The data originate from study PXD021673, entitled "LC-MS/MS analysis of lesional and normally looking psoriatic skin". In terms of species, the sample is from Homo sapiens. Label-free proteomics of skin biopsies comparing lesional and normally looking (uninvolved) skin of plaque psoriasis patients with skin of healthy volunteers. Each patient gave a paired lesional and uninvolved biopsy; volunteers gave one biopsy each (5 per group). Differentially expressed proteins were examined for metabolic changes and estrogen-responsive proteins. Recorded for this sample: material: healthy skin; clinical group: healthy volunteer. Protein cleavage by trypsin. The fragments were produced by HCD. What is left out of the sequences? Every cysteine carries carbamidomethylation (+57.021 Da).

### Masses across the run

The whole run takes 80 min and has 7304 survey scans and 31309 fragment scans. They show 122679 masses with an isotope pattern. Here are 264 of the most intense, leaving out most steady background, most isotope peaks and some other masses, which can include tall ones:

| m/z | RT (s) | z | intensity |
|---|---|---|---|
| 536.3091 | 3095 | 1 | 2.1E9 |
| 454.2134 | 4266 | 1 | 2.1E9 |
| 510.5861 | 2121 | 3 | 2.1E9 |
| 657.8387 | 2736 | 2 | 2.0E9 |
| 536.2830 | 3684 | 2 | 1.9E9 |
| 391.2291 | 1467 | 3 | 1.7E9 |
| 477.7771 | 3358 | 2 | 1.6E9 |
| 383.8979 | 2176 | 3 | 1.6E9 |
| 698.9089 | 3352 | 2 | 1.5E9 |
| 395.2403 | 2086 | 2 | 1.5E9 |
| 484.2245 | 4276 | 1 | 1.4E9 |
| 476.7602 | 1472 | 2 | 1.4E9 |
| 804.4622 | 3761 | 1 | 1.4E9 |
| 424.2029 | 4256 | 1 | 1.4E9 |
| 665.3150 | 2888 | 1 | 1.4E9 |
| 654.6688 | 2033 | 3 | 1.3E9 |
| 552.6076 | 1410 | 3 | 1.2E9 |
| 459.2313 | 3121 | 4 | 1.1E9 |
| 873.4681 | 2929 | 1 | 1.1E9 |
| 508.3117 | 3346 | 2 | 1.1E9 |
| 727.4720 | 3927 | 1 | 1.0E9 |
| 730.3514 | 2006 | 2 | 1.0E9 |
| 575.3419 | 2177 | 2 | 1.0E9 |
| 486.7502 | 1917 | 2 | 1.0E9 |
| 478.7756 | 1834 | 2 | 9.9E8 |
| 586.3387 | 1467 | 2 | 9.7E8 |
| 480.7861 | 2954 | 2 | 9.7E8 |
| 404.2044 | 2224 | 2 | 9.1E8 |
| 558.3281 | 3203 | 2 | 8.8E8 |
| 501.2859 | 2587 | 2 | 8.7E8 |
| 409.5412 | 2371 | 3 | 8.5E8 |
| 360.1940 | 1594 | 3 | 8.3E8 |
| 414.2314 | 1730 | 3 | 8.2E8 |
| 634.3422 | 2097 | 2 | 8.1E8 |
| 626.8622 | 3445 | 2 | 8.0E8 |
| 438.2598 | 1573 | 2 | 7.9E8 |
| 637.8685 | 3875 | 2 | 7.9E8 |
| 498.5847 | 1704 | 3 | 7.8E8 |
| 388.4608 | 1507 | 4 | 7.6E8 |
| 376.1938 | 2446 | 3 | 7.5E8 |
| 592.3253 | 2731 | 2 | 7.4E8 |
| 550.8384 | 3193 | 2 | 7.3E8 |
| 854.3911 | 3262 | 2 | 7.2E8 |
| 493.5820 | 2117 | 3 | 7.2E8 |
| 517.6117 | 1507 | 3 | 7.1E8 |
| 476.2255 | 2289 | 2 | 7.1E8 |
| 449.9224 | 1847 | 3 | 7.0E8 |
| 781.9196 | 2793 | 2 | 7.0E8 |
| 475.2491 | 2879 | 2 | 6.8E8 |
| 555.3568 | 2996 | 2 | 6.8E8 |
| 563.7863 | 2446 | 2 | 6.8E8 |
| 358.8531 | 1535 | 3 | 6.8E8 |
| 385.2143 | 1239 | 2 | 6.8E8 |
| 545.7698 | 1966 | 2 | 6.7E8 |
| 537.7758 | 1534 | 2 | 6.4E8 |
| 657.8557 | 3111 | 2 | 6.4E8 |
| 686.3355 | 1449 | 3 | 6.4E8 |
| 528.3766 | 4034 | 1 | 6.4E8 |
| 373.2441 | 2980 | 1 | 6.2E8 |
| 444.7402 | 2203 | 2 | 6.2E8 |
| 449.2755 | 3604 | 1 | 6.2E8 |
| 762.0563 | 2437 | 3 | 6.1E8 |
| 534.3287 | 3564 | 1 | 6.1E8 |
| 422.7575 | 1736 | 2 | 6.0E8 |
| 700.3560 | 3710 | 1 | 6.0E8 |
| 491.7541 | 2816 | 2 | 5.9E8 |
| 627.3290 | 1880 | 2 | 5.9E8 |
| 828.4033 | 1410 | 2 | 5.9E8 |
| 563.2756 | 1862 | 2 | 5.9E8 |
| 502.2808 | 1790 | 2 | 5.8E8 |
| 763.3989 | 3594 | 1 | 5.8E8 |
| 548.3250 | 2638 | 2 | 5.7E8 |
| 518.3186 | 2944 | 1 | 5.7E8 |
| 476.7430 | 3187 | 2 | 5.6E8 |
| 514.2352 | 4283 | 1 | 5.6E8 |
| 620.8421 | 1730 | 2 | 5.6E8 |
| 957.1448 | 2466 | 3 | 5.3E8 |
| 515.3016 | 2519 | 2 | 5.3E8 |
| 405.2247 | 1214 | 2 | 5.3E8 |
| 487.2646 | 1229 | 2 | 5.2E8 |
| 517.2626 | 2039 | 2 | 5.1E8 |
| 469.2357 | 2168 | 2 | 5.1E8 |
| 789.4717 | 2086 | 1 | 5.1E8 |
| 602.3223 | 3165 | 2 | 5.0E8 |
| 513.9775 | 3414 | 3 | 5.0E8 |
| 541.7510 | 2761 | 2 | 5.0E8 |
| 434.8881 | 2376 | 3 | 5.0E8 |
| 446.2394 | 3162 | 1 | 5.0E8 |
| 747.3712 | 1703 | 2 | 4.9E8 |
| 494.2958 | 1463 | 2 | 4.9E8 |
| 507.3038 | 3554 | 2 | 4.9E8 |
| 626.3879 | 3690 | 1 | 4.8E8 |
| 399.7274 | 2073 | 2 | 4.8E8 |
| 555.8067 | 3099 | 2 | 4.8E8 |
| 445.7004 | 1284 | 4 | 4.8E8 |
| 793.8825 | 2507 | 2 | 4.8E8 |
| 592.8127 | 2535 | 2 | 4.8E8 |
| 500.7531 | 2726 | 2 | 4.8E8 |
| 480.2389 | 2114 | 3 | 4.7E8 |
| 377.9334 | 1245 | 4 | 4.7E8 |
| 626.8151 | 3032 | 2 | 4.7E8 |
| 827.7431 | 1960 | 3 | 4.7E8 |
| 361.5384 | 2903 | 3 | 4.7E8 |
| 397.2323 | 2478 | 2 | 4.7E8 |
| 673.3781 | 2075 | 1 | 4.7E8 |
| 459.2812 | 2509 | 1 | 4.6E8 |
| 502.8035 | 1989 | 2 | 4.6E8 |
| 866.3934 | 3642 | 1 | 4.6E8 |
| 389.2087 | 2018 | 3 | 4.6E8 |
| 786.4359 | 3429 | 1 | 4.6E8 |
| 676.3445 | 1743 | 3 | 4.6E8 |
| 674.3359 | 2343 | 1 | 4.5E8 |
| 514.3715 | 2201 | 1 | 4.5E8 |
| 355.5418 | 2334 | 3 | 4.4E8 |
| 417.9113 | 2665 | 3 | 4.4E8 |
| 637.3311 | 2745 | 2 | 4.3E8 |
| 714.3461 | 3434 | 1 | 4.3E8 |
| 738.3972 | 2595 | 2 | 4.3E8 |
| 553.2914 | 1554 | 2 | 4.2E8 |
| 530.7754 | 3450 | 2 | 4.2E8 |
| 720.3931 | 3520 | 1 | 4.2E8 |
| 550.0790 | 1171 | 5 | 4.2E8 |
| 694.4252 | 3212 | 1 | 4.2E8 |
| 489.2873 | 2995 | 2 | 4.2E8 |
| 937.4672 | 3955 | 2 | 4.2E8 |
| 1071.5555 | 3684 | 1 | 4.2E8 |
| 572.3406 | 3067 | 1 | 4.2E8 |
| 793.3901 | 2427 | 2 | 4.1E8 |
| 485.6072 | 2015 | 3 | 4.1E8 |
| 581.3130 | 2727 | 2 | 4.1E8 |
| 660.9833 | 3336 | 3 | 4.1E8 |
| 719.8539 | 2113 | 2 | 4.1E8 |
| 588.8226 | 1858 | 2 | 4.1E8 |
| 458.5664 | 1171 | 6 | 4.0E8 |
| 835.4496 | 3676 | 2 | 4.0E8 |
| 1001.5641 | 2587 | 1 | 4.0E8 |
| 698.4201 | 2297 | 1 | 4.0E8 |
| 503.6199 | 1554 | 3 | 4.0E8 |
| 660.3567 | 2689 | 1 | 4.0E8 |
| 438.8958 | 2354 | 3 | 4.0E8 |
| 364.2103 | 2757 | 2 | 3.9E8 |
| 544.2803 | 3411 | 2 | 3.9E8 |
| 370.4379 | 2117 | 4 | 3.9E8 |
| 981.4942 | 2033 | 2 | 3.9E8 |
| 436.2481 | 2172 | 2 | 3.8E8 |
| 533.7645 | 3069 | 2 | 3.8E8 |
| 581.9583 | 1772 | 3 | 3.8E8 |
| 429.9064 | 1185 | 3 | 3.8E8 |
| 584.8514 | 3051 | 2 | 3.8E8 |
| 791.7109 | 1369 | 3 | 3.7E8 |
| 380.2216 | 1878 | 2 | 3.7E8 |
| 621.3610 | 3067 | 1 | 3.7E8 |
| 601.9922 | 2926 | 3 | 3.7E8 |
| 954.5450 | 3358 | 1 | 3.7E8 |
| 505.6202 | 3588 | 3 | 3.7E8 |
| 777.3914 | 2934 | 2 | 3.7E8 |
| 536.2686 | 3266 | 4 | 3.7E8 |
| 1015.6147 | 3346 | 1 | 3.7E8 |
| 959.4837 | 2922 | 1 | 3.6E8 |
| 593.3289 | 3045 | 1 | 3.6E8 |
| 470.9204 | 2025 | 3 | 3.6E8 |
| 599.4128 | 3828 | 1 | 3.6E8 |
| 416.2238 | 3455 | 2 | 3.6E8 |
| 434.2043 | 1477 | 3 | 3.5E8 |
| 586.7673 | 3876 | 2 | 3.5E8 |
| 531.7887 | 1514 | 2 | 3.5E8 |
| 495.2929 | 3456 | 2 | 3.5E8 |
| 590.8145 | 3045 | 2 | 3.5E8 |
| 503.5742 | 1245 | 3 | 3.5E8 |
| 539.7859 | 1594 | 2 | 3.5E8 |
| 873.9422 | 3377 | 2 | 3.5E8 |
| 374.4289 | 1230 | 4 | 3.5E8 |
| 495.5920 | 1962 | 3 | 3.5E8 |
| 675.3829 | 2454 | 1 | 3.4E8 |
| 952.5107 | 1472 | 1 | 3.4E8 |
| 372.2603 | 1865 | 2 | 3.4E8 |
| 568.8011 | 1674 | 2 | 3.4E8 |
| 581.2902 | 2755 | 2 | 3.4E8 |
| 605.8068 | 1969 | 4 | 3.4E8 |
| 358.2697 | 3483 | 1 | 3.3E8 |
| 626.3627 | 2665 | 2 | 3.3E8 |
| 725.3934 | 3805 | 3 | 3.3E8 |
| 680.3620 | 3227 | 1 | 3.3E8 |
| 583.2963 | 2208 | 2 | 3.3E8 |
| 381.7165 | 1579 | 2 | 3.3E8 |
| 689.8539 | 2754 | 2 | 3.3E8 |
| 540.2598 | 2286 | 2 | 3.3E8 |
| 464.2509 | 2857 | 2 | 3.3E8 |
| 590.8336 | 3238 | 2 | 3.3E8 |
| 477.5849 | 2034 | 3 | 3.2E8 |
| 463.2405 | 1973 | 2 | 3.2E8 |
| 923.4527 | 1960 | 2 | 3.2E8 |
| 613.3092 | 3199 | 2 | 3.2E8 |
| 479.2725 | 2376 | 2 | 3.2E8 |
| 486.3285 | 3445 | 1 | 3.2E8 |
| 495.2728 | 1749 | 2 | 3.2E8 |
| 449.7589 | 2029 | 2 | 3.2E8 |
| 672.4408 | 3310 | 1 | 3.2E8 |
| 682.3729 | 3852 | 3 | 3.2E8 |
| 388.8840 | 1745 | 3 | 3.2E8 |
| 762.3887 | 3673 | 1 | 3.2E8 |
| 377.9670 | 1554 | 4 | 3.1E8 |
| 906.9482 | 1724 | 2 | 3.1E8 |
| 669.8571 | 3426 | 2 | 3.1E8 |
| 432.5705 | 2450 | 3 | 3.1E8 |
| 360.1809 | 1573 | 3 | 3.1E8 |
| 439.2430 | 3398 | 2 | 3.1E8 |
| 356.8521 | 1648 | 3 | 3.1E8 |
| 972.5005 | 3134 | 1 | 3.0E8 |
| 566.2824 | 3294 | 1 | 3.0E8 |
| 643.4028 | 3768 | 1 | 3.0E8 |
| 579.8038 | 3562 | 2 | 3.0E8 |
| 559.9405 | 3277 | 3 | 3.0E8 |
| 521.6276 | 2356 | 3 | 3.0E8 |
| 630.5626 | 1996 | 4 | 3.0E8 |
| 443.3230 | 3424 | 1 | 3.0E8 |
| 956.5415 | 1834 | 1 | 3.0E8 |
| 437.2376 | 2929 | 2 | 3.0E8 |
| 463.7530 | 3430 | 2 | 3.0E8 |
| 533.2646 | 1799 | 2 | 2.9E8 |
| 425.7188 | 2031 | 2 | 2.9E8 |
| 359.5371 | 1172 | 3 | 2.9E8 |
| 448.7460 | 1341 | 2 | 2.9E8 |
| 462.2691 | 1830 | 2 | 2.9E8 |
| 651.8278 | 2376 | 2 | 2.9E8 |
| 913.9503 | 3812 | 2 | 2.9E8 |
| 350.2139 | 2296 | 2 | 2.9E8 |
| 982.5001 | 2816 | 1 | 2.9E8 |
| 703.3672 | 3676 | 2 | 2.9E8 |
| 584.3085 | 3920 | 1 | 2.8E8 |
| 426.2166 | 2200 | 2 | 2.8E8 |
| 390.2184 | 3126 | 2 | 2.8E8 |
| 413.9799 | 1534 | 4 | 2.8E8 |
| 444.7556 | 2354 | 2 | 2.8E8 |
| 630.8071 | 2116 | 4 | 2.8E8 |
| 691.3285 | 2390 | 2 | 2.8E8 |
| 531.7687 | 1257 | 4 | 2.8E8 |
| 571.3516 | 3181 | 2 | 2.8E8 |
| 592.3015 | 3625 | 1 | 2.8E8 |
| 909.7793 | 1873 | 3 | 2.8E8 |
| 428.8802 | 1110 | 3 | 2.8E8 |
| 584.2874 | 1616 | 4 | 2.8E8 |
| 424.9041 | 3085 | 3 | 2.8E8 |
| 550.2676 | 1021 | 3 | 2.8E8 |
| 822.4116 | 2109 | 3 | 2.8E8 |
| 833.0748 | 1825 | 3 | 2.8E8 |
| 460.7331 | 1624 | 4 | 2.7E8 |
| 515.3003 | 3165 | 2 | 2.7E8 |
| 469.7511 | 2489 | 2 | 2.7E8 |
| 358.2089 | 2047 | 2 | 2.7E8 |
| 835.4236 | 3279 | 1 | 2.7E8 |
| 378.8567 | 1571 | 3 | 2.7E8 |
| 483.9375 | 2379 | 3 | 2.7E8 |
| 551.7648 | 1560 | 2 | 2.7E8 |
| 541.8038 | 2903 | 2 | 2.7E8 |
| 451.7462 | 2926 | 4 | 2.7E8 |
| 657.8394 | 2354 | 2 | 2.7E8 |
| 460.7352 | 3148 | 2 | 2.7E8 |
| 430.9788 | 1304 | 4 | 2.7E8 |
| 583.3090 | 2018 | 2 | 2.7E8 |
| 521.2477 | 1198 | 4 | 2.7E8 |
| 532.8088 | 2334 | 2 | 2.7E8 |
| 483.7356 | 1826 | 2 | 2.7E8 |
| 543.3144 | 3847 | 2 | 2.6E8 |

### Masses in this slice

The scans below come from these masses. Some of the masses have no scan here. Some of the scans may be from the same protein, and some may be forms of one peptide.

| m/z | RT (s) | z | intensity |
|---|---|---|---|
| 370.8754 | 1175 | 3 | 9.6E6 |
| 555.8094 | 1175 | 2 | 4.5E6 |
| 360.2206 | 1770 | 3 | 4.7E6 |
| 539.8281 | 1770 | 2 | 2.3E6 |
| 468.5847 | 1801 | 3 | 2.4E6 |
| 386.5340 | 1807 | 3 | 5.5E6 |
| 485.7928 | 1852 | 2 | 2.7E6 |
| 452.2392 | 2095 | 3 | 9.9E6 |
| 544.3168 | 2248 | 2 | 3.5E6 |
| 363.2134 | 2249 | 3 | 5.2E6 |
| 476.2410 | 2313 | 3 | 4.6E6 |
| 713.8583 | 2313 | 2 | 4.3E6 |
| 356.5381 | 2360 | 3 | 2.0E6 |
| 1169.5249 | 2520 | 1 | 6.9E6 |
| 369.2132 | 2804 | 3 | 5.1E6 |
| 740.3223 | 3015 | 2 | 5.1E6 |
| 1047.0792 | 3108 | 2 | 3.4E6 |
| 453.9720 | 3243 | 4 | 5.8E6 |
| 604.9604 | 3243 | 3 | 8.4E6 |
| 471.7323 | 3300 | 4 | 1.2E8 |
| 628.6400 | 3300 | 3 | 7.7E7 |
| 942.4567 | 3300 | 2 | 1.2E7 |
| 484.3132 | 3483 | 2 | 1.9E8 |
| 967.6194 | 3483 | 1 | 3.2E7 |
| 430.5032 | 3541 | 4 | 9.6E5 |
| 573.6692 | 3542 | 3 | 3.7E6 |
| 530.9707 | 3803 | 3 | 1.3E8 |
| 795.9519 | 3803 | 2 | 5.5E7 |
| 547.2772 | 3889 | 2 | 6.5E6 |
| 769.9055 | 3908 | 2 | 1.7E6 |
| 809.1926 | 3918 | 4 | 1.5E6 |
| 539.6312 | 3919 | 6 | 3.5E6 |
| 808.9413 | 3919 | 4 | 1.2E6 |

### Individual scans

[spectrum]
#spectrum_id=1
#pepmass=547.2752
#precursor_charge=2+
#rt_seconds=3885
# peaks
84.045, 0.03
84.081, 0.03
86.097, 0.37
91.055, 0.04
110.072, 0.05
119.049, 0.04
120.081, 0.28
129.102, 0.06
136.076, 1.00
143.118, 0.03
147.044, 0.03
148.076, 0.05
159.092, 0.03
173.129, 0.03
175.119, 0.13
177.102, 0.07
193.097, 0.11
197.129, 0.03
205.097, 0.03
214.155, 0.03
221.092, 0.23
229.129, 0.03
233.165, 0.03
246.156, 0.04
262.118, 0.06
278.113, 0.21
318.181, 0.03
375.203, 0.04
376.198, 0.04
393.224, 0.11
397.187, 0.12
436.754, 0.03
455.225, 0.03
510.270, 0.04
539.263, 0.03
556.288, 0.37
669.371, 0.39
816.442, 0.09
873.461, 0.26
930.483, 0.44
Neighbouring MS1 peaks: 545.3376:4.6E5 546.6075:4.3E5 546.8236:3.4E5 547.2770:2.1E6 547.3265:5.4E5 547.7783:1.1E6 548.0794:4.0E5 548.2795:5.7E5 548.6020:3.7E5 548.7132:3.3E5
Fragment matches:
- y1, 175.119
- y2, 246.156
- y3, 393.224
- y4, 556.288
- y5, 669.371
- y6, 816.442
- y7, 873.461
- y8, 930.483
- b2, 221.092
- b3, 278.113
- y2-17, 229.129
- y3-17, 376.198
- y4-17, 539.263
- a2, 193.097
- int. GF-28, 177.102
- int. GF, 205.097
- int. GGF, 262.118
- int. GFL, 318.181
- int. GGFL, 375.203
- imm. L/I, 86.097
- imm. F, 120.081
- imm. Y, 136.076
Candidate sequences:
1. YGGFLYFAR, 99%

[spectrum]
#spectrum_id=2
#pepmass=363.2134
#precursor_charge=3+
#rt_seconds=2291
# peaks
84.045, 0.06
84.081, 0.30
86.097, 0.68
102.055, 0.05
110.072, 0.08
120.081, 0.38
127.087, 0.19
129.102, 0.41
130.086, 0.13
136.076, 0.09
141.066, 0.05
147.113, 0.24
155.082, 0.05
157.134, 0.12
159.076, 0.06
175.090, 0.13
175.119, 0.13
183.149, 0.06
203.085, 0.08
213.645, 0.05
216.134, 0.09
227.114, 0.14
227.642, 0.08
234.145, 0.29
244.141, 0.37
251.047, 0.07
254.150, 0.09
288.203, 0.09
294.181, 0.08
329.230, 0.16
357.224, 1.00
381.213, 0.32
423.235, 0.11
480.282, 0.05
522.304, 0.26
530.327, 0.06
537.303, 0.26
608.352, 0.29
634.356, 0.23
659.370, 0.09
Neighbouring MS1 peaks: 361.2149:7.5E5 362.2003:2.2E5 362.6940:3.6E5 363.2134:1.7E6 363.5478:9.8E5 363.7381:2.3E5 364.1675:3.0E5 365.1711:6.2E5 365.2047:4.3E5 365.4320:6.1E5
Fragment matches:
- y1, 147.113
- y2, 234.145
- y3, 381.213
- y4, 480.282
- y5, 537.303
- y6, 634.356
- b2, 244.141
- b3, 357.224
- b4^2, 227.642
- b6, 608.352
- y1-18, 129.102
- y1-17, 130.086
- y2-18, 216.134
- b2-17, 227.114
- a3, 329.230
- int. PG-28, 127.087
- int. PG, 155.082
- int. PGV, 254.150
- imm. K-17, 84.081
- imm. L/I, 86.097
- imm. F, 120.081
Candidate sequences:
1. SRIPPGVFSK, 99%

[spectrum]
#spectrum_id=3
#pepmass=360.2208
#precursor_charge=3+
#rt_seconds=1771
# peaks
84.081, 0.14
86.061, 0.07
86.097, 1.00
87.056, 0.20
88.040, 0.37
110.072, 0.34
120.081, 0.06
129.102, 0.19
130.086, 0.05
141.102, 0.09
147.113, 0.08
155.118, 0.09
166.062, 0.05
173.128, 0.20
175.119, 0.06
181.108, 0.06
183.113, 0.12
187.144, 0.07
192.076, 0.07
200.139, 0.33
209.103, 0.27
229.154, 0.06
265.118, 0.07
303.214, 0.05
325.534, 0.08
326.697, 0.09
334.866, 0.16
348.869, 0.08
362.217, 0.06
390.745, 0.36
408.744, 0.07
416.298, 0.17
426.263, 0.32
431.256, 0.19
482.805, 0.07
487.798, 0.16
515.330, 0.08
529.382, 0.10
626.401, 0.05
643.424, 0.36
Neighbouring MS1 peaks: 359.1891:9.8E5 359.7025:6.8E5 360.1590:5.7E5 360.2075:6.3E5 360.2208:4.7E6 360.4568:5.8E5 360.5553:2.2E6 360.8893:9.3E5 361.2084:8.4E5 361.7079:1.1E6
Fragment matches:
- y1, 147.113
- y2, 303.214
- y3, 416.298
- y4, 529.382
- y5, 643.424
- y6^2, 390.745
- y7^2, 426.263
- y8^2, 482.805
- y1-18, 129.102
- y1-17, 130.086
- y5-17, 626.401
- a1, 87.056
- a2, 200.139
- int. AH-28, 181.108
- int. AH, 209.103
- imm. K-17, 84.081
- imm. L/I, 86.097
- imm. H, 110.072
Candidate sequences:
1. NLAHNILRK, 99%

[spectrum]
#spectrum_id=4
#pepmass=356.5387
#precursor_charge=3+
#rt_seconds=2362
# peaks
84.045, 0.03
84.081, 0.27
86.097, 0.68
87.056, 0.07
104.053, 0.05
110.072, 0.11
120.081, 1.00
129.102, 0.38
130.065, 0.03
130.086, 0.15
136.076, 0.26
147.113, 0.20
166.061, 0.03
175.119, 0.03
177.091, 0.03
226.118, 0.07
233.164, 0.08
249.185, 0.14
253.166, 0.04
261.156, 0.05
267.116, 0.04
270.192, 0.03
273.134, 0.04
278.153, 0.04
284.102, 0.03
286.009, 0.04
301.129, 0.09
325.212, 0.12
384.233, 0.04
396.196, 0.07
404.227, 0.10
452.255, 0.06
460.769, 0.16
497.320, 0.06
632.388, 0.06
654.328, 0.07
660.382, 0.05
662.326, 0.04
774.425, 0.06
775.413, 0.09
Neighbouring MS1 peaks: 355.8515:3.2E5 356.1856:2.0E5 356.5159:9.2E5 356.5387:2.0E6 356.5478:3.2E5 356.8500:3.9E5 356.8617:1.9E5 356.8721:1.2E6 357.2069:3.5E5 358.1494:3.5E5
Fragment matches:
- y1, 147.113
- y7^2, 460.769
- b2, 261.156
- b6^2, 404.227
- y1-18, 129.102
- y1-17, 130.086
- y7-17^2, 452.255
- a2, 233.164
- int. IR, 270.192
- int. RLN, 384.233
- int. IRLN, 497.320
- imm. K-17, 84.081
- imm. L/I, 86.097
- imm. N, 87.056
- imm. F, 120.081
- imm. Y, 136.076
Candidate sequences:
1. FIRLNYNK, 95%

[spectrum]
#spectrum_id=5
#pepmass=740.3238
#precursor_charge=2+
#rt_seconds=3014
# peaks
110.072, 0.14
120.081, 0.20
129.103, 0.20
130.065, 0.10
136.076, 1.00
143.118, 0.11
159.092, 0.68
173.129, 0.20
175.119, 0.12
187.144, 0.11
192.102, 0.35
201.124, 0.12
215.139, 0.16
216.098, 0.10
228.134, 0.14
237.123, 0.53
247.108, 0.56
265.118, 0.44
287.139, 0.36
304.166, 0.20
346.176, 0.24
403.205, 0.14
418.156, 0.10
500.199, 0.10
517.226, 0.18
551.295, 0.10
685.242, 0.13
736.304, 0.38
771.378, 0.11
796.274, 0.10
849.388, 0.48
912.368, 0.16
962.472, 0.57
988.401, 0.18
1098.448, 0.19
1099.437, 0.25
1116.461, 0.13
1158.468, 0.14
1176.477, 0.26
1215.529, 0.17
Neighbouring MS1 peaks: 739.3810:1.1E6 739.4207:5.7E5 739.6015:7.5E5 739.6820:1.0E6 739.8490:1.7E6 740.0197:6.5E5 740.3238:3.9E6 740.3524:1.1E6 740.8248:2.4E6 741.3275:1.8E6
Fragment matches:
- y2, 304.166
- y8, 988.401
- y9, 1116.461
- y10, 1215.529
- b2, 265.118
- b10, 1176.477
- y9-18, 1098.448
- y9-17, 1099.437
- b2-18, 247.108
- b3-18, 346.176
- b10-18, 1158.468
- a2, 237.123
- int. TV-28, 173.129
- int. TV, 201.124
- int. VQ, 228.134
- imm. H, 110.072
- imm. Y, 136.076
- imm. W, 159.092
Candidate sequences:
1. YTVQDESHSEWV, 90%

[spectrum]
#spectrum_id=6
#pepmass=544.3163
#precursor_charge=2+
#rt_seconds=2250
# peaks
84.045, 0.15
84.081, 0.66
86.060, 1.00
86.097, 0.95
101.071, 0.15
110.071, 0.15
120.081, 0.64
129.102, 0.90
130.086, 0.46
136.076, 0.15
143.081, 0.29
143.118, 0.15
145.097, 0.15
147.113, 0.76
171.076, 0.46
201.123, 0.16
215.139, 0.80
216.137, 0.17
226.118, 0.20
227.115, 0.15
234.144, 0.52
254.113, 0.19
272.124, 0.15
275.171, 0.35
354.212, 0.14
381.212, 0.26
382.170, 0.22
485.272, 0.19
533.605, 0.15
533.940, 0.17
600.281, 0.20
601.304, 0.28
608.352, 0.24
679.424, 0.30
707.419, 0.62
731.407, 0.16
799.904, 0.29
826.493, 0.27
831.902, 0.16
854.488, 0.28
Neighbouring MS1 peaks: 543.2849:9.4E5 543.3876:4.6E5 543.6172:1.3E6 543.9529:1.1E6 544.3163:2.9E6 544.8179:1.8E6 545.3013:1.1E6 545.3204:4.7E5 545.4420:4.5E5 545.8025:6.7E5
The same neutral mass as scan 2, in a different charge state. Recurring here: that scan's b6, y1, y2 and y3.
Fragment matches:
- y1, 147.113
- y2, 234.144
- y3, 381.212
- y7, 731.407
- b6, 608.352
- b7, 707.419
- b7^2, 354.212
- b8, 854.488
- y1-18, 129.102
- y1-17, 130.086
- y2-18, 216.137
- b2-17, 227.115
- a7, 679.424
- a8, 826.493
- imm. K-17, 84.081
- imm. L/I, 86.097
- imm. F, 120.081
Candidate sequences:
1. SRIPPGVFSK, 99%

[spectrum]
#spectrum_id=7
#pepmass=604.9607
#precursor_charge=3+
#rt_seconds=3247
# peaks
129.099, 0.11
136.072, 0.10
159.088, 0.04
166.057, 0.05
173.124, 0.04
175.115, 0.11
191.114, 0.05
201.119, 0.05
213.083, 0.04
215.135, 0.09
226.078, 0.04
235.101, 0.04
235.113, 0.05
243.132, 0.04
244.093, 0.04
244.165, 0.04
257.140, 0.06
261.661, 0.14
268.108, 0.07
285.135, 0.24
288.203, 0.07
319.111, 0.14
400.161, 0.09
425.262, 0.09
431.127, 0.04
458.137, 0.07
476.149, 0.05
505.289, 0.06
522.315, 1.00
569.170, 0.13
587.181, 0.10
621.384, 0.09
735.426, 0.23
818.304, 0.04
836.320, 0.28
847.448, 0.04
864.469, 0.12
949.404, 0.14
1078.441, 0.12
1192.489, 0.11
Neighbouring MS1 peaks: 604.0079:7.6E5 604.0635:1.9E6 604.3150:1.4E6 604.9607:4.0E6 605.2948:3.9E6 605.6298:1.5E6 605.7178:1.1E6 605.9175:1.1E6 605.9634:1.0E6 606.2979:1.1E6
Fragment matches:
- y2, 288.203
- y3, 425.262
- y4, 522.315
- y4^2, 261.661
- y5, 621.384
- y6, 735.426
- y7, 864.469
- b2, 285.135
- b3, 400.161
- b7, 836.320
- b8, 949.404
- b9, 1078.441
- b10, 1192.489
- y4-17, 505.289
- y7-17, 847.448
- b7-18, 818.304
- a2, 257.140
- int. LE, 243.132
- int. EN, 244.093
Candidate sequences:
1. FHDFSSDLENVPHLR, 99%

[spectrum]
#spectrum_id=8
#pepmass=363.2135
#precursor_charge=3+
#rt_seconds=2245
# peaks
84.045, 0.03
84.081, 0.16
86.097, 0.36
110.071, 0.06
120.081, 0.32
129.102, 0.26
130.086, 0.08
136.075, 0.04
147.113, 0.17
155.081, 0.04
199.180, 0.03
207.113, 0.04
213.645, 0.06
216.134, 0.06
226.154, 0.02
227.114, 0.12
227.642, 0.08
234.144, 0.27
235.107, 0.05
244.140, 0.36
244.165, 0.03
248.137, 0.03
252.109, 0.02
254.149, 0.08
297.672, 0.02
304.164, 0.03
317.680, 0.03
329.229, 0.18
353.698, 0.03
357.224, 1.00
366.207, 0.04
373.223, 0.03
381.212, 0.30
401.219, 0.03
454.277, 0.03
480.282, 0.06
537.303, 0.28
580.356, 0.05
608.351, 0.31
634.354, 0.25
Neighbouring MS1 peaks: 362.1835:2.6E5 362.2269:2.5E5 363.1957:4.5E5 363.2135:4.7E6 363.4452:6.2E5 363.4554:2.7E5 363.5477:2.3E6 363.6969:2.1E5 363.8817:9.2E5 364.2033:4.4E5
Same precursor as scan 2. Recurring here: that scan's b4^2, b6, y1, y2, y3, y4, y5 and y6.
Fragment matches:
- y1, 147.113
- y2, 234.144
- y3, 381.212
- y4, 480.282
- y5, 537.303
- y6, 634.354
- y6^2, 317.680
- y7^2, 366.207
- b2, 244.140
- b3, 357.224
- b4, 454.277
- b4^2, 227.642
- b6, 608.351
- y1-18, 129.102
- y1-17, 130.086
- y2-18, 216.134
- b2-17, 227.114
- a3, 329.229
- a6, 580.356
- int. PG, 155.081
- int. FS-28, 207.113
- int. FS, 235.107
- int. PGV, 254.149
- int. GVF, 304.164
- int. PGVF, 401.219
- imm. K-17, 84.081
- imm. L/I, 86.097
- imm. F, 120.081
Candidate sequences:
1. SRIPPGVFSK, 99%

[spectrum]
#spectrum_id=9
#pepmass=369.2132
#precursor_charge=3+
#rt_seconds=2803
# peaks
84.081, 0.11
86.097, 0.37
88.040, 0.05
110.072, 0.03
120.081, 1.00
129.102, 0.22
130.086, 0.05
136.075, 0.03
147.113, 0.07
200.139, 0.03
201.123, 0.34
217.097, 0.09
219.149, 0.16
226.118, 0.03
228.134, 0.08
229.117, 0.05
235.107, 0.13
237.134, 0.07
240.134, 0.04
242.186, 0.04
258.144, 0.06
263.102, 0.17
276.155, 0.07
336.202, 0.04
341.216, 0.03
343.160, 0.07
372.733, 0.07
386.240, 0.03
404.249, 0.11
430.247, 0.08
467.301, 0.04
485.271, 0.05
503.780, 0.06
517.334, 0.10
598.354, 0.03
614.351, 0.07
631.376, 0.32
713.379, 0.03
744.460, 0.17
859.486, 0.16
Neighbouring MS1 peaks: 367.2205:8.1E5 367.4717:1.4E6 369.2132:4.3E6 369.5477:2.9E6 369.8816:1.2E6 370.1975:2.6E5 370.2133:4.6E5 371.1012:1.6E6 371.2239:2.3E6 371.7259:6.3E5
Fragment matches:
- y1, 147.113
- y2, 276.155
- y3, 404.249
- y4, 517.334
- y5, 631.376
- y6, 744.460
- y6^2, 372.733
- y7, 859.486
- y7^2, 430.247
- y8^2, 503.780
- y1-18, 129.102
- y1-17, 130.086
- y2-18, 258.144
- y3-18, 386.240
- y5-17, 614.351
- a2, 219.149
- int. IN-28, 200.139
- int. DI-28, 201.123
- int. IN, 228.134
- int. DI, 229.117
- int. FD-28, 235.107
- int. LK, 242.186
- int. FD, 263.102
- int. INL, 341.216
- int. DIN, 343.160
- int. NLKE, 485.271
- imm. K-17, 84.081
- imm. L/I, 86.097
- imm. D, 88.040
- imm. F, 120.081
Candidate sequences:
1. VFDINLKEK, 99%

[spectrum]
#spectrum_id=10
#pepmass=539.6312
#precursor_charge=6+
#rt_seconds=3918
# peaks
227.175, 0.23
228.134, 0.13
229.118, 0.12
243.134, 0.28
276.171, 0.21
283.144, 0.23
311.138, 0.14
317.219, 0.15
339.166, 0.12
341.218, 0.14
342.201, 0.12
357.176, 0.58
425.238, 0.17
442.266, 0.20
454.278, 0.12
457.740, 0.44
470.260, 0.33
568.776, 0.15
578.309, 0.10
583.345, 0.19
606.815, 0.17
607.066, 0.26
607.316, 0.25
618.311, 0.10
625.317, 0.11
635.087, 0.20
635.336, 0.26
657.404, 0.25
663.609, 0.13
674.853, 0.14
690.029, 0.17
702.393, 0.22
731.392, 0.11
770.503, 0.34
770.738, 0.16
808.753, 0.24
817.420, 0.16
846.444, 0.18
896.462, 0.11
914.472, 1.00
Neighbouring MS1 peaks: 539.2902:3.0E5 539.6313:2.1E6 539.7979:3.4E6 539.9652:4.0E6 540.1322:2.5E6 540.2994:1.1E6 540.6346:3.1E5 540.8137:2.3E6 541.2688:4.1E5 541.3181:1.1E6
Fragment matches:
- y3, 317.219
- y4, 454.278
- y6, 702.393
- y7, 817.420
- y8, 914.472
- y8^2, 457.740
- y18^3, 690.029
- y21^3, 808.753
- y22^3, 846.444
- b2, 243.134
- b3, 357.176
- b4, 470.260
- b5, 583.345
- y8-18, 896.462
- b3-18, 339.166
- a4, 442.266
- int. LL, 227.175
- int. NL, 228.134
- int. LD, 229.118
- int. FK, 276.171
- int. NLL, 341.218
- int. LLD, 342.201
Candidate sequences:
1. LENLLLLDLQHNRLSDGVFKPDTFHGLK, 90%

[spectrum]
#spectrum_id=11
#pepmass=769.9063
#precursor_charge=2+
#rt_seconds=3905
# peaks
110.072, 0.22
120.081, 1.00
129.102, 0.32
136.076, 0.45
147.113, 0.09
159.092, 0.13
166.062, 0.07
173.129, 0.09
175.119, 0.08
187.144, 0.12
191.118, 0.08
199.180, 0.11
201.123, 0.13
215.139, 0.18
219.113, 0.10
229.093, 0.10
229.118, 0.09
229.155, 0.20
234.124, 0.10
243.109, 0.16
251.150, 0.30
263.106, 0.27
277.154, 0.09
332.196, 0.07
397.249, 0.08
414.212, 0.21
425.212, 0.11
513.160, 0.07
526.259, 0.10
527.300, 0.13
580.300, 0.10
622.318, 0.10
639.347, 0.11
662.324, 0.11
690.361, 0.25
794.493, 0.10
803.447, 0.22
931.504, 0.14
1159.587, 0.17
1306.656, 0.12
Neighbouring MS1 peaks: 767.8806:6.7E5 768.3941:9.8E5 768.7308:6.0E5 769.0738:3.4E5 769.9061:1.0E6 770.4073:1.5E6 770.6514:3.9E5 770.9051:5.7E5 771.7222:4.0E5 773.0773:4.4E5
Fragment matches:
- b2, 251.150
- b3, 414.212
- b4, 527.300
- b5, 690.361
- b6, 803.447
- b7, 931.504
- b9, 1159.587
- b9^2, 580.300
- b10, 1306.656
- y2-18, 215.139
- int. NN, 229.093
- int. QN, 243.109
- int. YL, 277.154
- imm. H, 110.072
- imm. F, 120.081
- imm. Y, 136.076
Candidate sequences:
1. IHYLYLQNNFIT, 99%

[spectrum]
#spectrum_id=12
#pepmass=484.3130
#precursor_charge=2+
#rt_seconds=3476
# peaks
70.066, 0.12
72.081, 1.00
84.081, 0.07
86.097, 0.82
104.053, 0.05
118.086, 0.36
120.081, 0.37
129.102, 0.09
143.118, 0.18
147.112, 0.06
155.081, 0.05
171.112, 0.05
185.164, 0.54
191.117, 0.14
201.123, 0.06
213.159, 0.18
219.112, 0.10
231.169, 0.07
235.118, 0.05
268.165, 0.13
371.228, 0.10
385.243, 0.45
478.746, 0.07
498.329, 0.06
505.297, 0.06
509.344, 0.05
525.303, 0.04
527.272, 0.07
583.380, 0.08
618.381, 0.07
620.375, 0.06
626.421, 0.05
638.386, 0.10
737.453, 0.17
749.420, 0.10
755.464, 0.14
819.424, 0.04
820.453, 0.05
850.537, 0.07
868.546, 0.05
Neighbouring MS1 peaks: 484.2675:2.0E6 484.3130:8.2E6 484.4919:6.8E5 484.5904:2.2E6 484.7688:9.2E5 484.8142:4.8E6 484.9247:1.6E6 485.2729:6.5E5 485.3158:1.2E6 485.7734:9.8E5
Fragment matches:
- y1, 118.086
- y2, 231.169
- y4, 385.243
- y5, 498.329
- y6, 626.421
- y7, 755.464
- y8, 868.546
- b2, 213.159
- b5, 583.380
- b7, 737.453
- b8, 850.537
- a2, 185.164
- int. GL-28, 143.118
- int. PG, 155.081
- int. GL, 171.112
- int. LPG, 268.165
- int. LEK, 371.228
- imm. P, 70.066
- imm. V, 72.081
- imm. K-17, 84.081
- imm. L/I, 86.097
Candidate sequences:
1. VLEKLPGLV, 99%

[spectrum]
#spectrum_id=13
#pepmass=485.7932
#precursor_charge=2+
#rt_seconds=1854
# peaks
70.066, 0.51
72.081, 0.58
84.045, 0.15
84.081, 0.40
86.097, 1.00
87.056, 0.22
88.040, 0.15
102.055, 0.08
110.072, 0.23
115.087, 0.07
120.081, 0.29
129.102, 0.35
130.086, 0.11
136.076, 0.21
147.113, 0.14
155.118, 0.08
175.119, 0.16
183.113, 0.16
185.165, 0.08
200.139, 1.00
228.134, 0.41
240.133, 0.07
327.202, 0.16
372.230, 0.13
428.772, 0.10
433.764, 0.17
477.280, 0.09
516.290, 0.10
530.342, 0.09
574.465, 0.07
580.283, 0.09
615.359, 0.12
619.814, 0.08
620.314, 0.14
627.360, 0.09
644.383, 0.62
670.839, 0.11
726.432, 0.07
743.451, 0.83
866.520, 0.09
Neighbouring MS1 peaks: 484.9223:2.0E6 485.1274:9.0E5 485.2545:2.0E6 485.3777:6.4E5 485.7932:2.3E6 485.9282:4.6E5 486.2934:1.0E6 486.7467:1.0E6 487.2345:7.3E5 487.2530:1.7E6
Fragment matches:
- y1, 147.113
- y4, 530.342
- y5, 644.383
- y6, 743.451
- y6^2, 372.230
- y7^2, 428.772
- b2, 228.134
- b3, 327.202
- y1-18, 129.102
- y1-17, 130.086
- y5-17, 627.360
- y6-17, 726.432
- a1, 87.056
- a2, 200.139
- p-17^2, 477.280
- imm. V, 72.081
- imm. K-17, 84.081
- imm. L/I, 86.097
Candidate sequences:
1. NLVNNLRK, 99%

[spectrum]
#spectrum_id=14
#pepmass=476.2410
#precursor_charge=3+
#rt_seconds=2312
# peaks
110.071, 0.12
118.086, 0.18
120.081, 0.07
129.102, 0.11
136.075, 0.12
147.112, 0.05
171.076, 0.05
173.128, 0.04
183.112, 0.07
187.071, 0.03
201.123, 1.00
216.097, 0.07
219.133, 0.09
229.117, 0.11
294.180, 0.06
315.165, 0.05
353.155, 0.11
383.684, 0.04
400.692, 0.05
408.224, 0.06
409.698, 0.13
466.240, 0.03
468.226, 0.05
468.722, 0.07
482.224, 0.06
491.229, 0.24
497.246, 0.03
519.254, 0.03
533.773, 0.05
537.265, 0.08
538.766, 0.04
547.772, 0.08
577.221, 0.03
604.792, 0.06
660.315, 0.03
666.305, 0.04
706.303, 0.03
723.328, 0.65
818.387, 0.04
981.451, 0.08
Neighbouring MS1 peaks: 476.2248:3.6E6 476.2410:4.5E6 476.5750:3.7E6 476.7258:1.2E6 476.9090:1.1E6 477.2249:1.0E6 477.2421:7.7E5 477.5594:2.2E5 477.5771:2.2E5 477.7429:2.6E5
Fragment matches:
- y1, 118.086
- y2, 219.133
- b2, 216.097
- b3, 353.155
- b4, 466.240
- b6, 660.315
- b8, 818.387
- b8^2, 409.698
- b9, 981.451
- b9^2, 491.229
- b10^2, 547.772
- b11^2, 604.792
- y2-18, 201.123
- y3-18, 315.165
- b8-18^2, 400.692
- b9-18^2, 482.224
- b10-18^2, 538.766
- imm. H, 110.071
- imm. Y, 136.075
Candidate sequences:
1. TNHIGHTGYLNTV, 99%

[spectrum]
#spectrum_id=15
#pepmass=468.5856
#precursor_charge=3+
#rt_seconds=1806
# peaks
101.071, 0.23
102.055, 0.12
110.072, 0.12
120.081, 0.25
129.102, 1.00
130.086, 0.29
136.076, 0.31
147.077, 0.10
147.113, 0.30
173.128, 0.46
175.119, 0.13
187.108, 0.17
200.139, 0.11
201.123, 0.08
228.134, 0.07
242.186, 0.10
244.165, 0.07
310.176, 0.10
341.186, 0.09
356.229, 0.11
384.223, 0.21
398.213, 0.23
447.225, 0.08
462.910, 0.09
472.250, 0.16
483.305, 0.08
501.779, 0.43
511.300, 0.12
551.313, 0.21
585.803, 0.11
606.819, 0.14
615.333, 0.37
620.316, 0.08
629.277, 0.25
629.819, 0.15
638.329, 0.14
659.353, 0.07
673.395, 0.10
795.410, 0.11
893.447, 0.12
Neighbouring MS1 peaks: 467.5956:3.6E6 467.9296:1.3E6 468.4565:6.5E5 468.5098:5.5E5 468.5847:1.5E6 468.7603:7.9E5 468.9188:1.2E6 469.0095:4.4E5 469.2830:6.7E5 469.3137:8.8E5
Fragment matches:
- y1, 147.113
- y6^2, 341.186
- y8, 893.447
- y8^2, 447.225
- b4, 398.213
- b5, 511.300
- b11^2, 585.803
- y1-18, 129.102
- y1-17, 130.086
- b12-18^2, 620.316
- a5, 483.305
- p-17^3, 462.910
- imm. F, 120.081
Candidate sequences:
1. RPSGIPDRFSGSK, 90%

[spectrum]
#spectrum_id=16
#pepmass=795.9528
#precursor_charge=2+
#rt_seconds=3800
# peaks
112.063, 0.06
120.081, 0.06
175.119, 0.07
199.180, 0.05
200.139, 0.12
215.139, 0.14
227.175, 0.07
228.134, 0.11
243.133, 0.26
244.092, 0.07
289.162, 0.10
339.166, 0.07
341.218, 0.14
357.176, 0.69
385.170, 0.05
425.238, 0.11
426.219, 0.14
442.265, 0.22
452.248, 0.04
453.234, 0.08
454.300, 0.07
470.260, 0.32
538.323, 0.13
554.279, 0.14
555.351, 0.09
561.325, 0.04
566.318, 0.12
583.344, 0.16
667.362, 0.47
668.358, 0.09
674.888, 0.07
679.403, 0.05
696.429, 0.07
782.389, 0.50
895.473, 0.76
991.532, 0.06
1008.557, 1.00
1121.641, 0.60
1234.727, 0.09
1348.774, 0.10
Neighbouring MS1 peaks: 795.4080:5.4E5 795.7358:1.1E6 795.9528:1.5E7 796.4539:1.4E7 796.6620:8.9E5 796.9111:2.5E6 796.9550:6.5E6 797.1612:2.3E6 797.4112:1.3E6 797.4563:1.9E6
Compared with scan 10, the neutral mass is about 1641.85 Da lighter. Recurring here: scan 10's b2, b3, b4 and b5.
Fragment matches:
- y1, 175.119
- y2, 289.162
- y3, 426.219
- y4, 554.279
- y5, 667.362
- y6, 782.389
- y7, 895.473
- y8, 1008.557
- y9, 1121.641
- y9^2, 561.325
- y10, 1234.727
- y11, 1348.774
- y11^2, 674.888
- b2, 243.133
- b3, 357.176
- b4, 470.260
- b5, 583.344
- b6, 696.429
- y8-17, 991.532
- b3-18, 339.166
- b4-18, 452.248
- b4-17, 453.234
- b5-17, 566.318
- b6-17, 679.403
- a2, 215.139
- a4, 442.265
- a5, 555.351
- int. LL-28, 199.180
- int. NL-28, 200.139
- int. LL, 227.175
- int. NL, 228.134
- int. EN, 244.092
- int. NLL, 341.218
- int. NLLL, 454.300
Candidate sequences:
1. LENLLLLDLQHNR, 99%

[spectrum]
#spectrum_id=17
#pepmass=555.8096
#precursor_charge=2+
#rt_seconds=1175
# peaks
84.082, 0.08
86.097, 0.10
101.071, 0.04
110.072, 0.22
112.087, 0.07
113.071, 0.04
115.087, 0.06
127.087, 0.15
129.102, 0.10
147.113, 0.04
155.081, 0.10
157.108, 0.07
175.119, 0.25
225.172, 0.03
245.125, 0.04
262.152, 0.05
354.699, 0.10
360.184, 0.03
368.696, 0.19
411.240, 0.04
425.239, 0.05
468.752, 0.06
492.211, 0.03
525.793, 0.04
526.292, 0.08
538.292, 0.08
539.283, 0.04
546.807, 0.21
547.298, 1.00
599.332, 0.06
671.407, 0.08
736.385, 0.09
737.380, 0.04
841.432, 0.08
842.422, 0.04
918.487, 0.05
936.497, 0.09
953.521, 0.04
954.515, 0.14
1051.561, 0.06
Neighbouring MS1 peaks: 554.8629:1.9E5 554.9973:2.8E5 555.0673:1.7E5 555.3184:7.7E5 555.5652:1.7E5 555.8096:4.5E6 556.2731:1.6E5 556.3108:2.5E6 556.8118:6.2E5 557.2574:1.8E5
Fragment matches:
- y1, 175.119
- y2, 262.152
- y7, 841.432
- y8, 954.515
- b5, 599.332
- b6, 736.385
- b6^2, 368.696
- b7^2, 425.239
- b8, 936.497
- b8^2, 468.752
- y1-18, 157.108
- y2-17, 245.125
- y6-17, 737.380
- b6-17^2, 360.184
- b8-18, 918.487
- p-18^2, 546.807
- p-17^2, 547.298
- imm. L/I, 86.097
- imm. Q, 101.071
- imm. H, 110.072
- imm. R-17, 112.087
Candidate sequences:
1. RLSQNHISR, 99%

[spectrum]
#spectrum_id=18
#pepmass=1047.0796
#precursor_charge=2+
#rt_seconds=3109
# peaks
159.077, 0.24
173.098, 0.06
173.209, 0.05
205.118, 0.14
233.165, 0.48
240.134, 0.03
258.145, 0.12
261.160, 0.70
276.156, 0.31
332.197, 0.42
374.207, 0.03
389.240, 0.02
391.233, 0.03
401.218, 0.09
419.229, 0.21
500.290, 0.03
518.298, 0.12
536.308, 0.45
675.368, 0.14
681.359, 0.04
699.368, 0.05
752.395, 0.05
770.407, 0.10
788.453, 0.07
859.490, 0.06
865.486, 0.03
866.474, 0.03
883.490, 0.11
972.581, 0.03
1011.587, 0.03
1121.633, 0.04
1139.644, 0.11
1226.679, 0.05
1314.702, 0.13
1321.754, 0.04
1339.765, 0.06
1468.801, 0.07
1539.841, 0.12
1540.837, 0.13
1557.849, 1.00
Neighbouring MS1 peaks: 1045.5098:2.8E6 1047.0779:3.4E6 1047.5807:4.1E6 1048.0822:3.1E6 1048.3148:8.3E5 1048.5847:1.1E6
Fragment matches: -
Candidate sequences: not identified

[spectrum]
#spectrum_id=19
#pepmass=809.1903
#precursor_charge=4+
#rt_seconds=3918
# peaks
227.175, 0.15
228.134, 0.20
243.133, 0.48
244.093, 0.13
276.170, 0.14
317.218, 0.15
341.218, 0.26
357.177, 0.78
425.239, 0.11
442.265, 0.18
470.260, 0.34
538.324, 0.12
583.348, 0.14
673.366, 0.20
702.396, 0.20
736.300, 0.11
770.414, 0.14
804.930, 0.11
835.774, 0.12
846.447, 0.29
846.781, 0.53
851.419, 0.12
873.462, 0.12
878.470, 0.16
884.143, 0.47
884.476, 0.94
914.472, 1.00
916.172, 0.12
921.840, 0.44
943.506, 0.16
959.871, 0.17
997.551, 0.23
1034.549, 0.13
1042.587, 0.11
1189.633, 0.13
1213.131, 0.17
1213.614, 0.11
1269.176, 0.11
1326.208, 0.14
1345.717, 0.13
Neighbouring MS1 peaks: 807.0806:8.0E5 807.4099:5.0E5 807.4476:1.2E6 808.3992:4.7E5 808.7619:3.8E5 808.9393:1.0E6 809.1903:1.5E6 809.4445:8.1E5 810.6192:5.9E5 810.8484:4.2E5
Fragment matches:
- y3, 317.218
- y6, 702.396
- y8, 914.472
- y9, 1042.587
- y10, 1189.633
- y12, 1345.717
- y12^2, 673.366
- y21^2, 1213.131
- y22^3, 846.781
- y23^2, 1326.208
- y23^3, 884.476
- y25^3, 959.871
- b2, 243.133
- b3, 357.177
- b4, 470.260
- b5, 583.348
- b23^3, 878.470
- a4, 442.265
- p-17^4, 804.930
- int. LL, 227.175
- int. NL, 228.134
- int. EN, 244.093
- int. FK, 276.170
- int. NLL, 341.218
Candidate sequences:
1. LENLLLLDLQHN(deam)RLSDGVFKPDTFHGLK, 35%
2. LENLLLLDLQ(deam)HNRLSDGVFKPDTFHGLK, 30%
3. LENLLLLDLQHNRLSDGVFKPDTFHGLK picked at isotope +1, 25%

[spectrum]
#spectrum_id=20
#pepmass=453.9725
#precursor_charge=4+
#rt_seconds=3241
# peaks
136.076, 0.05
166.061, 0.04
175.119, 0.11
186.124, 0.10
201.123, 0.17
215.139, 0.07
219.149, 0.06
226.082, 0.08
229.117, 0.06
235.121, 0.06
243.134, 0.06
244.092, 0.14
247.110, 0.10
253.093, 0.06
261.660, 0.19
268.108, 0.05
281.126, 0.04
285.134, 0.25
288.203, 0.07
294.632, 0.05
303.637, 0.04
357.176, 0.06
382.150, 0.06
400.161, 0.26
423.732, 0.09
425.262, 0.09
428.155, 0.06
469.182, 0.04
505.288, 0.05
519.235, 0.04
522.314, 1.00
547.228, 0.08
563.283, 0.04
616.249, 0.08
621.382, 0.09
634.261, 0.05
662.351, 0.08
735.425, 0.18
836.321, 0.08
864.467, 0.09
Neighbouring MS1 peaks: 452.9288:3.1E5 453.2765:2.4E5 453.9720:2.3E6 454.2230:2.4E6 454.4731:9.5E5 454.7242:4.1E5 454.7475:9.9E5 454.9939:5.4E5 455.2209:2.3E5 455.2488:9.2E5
The same neutral mass as scan 7, at another charge and at about the same time. Recurring here: that scan's b7, y2, y3, y4, y4^2, y5, y6 and y7.
Fragment matches:
- y1, 175.119
- y2, 288.203
- y3, 425.262
- y4, 522.314
- y4^2, 261.660
- y5, 621.382
- y6, 735.425
- y7, 864.467
- b2, 285.134
- b3, 400.161
- b4, 547.228
- b5, 634.261
- b7, 836.321
- y4-17, 505.288
- y7-18^2, 423.732
- b3-18, 382.150
- b5-18, 616.249
- a4, 519.235
- int. DL-28, 201.123
- int. LE-28, 215.139
- int. EN-18, 226.082
- int. DL, 229.117
- int. LE, 243.134
- int. EN, 244.092
- int. HD, 253.093
- int. LEN, 357.176
Candidate sequences:
1. FHDFSSDLENVPHLR, 99%

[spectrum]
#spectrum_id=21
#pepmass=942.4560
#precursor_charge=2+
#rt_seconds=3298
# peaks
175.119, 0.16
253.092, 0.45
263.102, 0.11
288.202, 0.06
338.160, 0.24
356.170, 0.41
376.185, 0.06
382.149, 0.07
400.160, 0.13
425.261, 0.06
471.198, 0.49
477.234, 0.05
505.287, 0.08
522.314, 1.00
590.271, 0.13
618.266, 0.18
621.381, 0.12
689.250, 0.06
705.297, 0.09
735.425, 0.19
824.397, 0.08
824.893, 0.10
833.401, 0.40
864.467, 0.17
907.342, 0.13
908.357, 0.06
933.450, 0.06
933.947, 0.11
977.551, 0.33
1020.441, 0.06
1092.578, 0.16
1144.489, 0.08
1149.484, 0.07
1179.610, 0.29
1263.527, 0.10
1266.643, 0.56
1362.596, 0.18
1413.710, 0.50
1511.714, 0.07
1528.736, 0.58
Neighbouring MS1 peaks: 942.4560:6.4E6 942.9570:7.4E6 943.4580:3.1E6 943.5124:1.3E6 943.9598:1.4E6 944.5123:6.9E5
Relative to scan 20, the neutral mass is about 71.04 Da heavier. Shared peaks include scan 20's y1, y2, y3, y4, y5, y6 and y7. Moved by the same mass: scan 20's b2 to 356.170 (b3 here), b3 to 471.198 (b4 here), b4 to 618.266 (b5 here), b5 to 705.297 (b6 here).
Fragment matches:
- y1, 175.119
- y2, 288.202
- y3, 425.261
- y4, 522.314
- y5, 621.381
- y6, 735.425
- y7, 864.467
- y8, 977.551
- y9, 1092.578
- y10, 1179.610
- y11, 1266.643
- y12, 1413.710
- y13, 1528.736
- y14^2, 833.401
- b3, 356.170
- b4, 471.198
- b5, 618.266
- b6, 705.297
- b9, 1020.441
- b10, 1149.484
- b11, 1263.527
- b12, 1362.596
- y4-17, 505.287
- y13-17, 1511.714
- y14-18^2, 824.397
- y14-17^2, 824.893
- b3-18, 338.160
- a5, 590.271
- p-18^2, 933.450
- p-17^2, 933.947
- int. HD, 253.092
- int. DF, 263.102
- int. FHD, 400.160
Candidate sequences:
1. AFHDFSSDLENVPHLR, 99%

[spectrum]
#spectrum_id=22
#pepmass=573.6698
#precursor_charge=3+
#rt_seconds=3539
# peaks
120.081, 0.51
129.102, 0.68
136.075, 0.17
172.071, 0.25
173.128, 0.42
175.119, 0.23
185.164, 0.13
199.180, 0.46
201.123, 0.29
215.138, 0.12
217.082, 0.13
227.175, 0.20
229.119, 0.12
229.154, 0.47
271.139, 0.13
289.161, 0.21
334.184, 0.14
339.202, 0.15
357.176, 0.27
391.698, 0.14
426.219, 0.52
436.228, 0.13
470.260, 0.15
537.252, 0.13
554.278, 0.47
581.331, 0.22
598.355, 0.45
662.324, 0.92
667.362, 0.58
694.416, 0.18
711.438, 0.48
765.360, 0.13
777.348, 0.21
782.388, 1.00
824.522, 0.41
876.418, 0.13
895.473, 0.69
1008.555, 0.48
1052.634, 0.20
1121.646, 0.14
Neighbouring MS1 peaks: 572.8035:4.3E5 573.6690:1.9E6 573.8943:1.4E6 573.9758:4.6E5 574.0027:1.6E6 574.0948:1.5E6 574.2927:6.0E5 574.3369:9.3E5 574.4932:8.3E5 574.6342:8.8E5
Relative to scan 16, the neutral mass is about 128.10 Da heavier. The peaks in common include that scan's y2, y3, y4, y5, y6, y7, y8 and y9. Shifted by that mass: that scan's b4 to 598.355 (b5 here), b5 to 711.438 (b6 here), b6 to 824.522 (b7 here).
Fragment matches:
- y1, 175.119
- y2, 289.161
- y3, 426.219
- y4, 554.278
- y5, 667.362
- y5^2, 334.184
- y6, 782.388
- y6^2, 391.698
- y7, 895.473
- y8, 1008.555
- y9, 1121.646
- b5, 598.355
- b6, 711.438
- b7, 824.522
- b9, 1052.634
- y4-17, 537.252
- y6-17, 765.360
- b5-17, 581.331
- b6-17, 694.416
- int. LL-28, 199.180
- int. LD-28, 201.123
- int. LL, 227.175
- int. LD, 229.119
- int. LEN, 357.176
- int. LENL, 470.260
Candidate sequences:
1. KLENLLLLDLQHNR, 99%

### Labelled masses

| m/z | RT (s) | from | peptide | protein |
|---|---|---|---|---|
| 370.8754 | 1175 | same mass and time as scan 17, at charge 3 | RLSQNHISR | PRELP |
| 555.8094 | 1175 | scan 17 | RLSQNHISR | PRELP |
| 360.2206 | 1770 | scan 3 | NLAHNILRK | PRELP |
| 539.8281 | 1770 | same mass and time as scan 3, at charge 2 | NLAHNILRK | PRELP |
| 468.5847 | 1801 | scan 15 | RPSGIPDRFSGSK | IGLV1-51 |
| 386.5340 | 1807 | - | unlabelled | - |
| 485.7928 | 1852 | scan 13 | NLVNNLRK | MNDA |
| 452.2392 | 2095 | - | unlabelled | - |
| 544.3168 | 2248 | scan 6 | SRIPPGVFSK | PRELP |
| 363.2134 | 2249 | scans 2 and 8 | SRIPPGVFSK | PRELP |
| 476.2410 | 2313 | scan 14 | TNHIGHTGYLNTV | RACK1 |
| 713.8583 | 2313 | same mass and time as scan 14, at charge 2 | TNHIGHTGYLNTV | RACK1 |
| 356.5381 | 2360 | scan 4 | FIRLNYNK | PRELP |
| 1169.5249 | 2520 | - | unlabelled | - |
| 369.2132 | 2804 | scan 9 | VFDINLKEK | MNDA |
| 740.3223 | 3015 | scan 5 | YTVQDESHSEWV | RACK1 |
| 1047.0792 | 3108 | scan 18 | unlabelled | - |
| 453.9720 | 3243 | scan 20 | FHDFSSDLENVPHLR | PRELP |
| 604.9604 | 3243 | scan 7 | FHDFSSDLENVPHLR | PRELP |
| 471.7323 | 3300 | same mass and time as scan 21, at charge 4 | AFHDFSSDLENVPHLR | PRELP |
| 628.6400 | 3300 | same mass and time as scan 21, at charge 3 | AFHDFSSDLENVPHLR | PRELP |
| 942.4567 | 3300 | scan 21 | AFHDFSSDLENVPHLR | PRELP |
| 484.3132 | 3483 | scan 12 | VLEKLPGLV | PRELP |
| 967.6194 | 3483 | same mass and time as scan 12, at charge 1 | VLEKLPGLV | PRELP |
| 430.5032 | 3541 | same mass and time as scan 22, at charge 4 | KLENLLLLDLQHNR | PRELP |
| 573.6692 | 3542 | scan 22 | KLENLLLLDLQHNR | PRELP |
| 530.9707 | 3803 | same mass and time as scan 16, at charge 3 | LENLLLLDLQHNR | PRELP |
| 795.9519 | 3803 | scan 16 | LENLLLLDLQHNR | PRELP |
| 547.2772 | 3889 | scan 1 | YGGFLYFAR | OLFML3 |
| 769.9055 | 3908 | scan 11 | IHYLYLQNNFIT | PRELP |
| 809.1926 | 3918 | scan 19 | LENLLLLDLQHN(deam)RLSDGVFKPDTFHGLK (uncertain) | PRELP |
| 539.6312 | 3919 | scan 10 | LENLLLLDLQHNRLSDGVFKPDTFHGLK | PRELP |
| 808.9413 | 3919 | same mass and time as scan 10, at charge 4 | LENLLLLDLQHNRLSDGVFKPDTFHGLK | PRELP |

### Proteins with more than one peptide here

- Scans 2, 3, 4, 6, 7, 8, 10, 11, 12, 16, 17, 19, 20, 21 and 22: 11 peptides of Prolargin (PRELP, P51888). These scans cover residues 104-115, 145-153, 177-221, 227-235, 270-277 and 338-353 of its 382 residues.
- Scans 5 and 14: 2 peptides of Small ribosomal subunit protein RACK1 (RACK1, P63244). These scans cover residues 140-151 and 186-198 of its 317 residues.
- Scans 9 and 13: 2 peptides of Myeloid cell nuclear differentiation antigen (MNDA, P41218). These scans cover residues 77-84 and 251-259 of its 407 residues.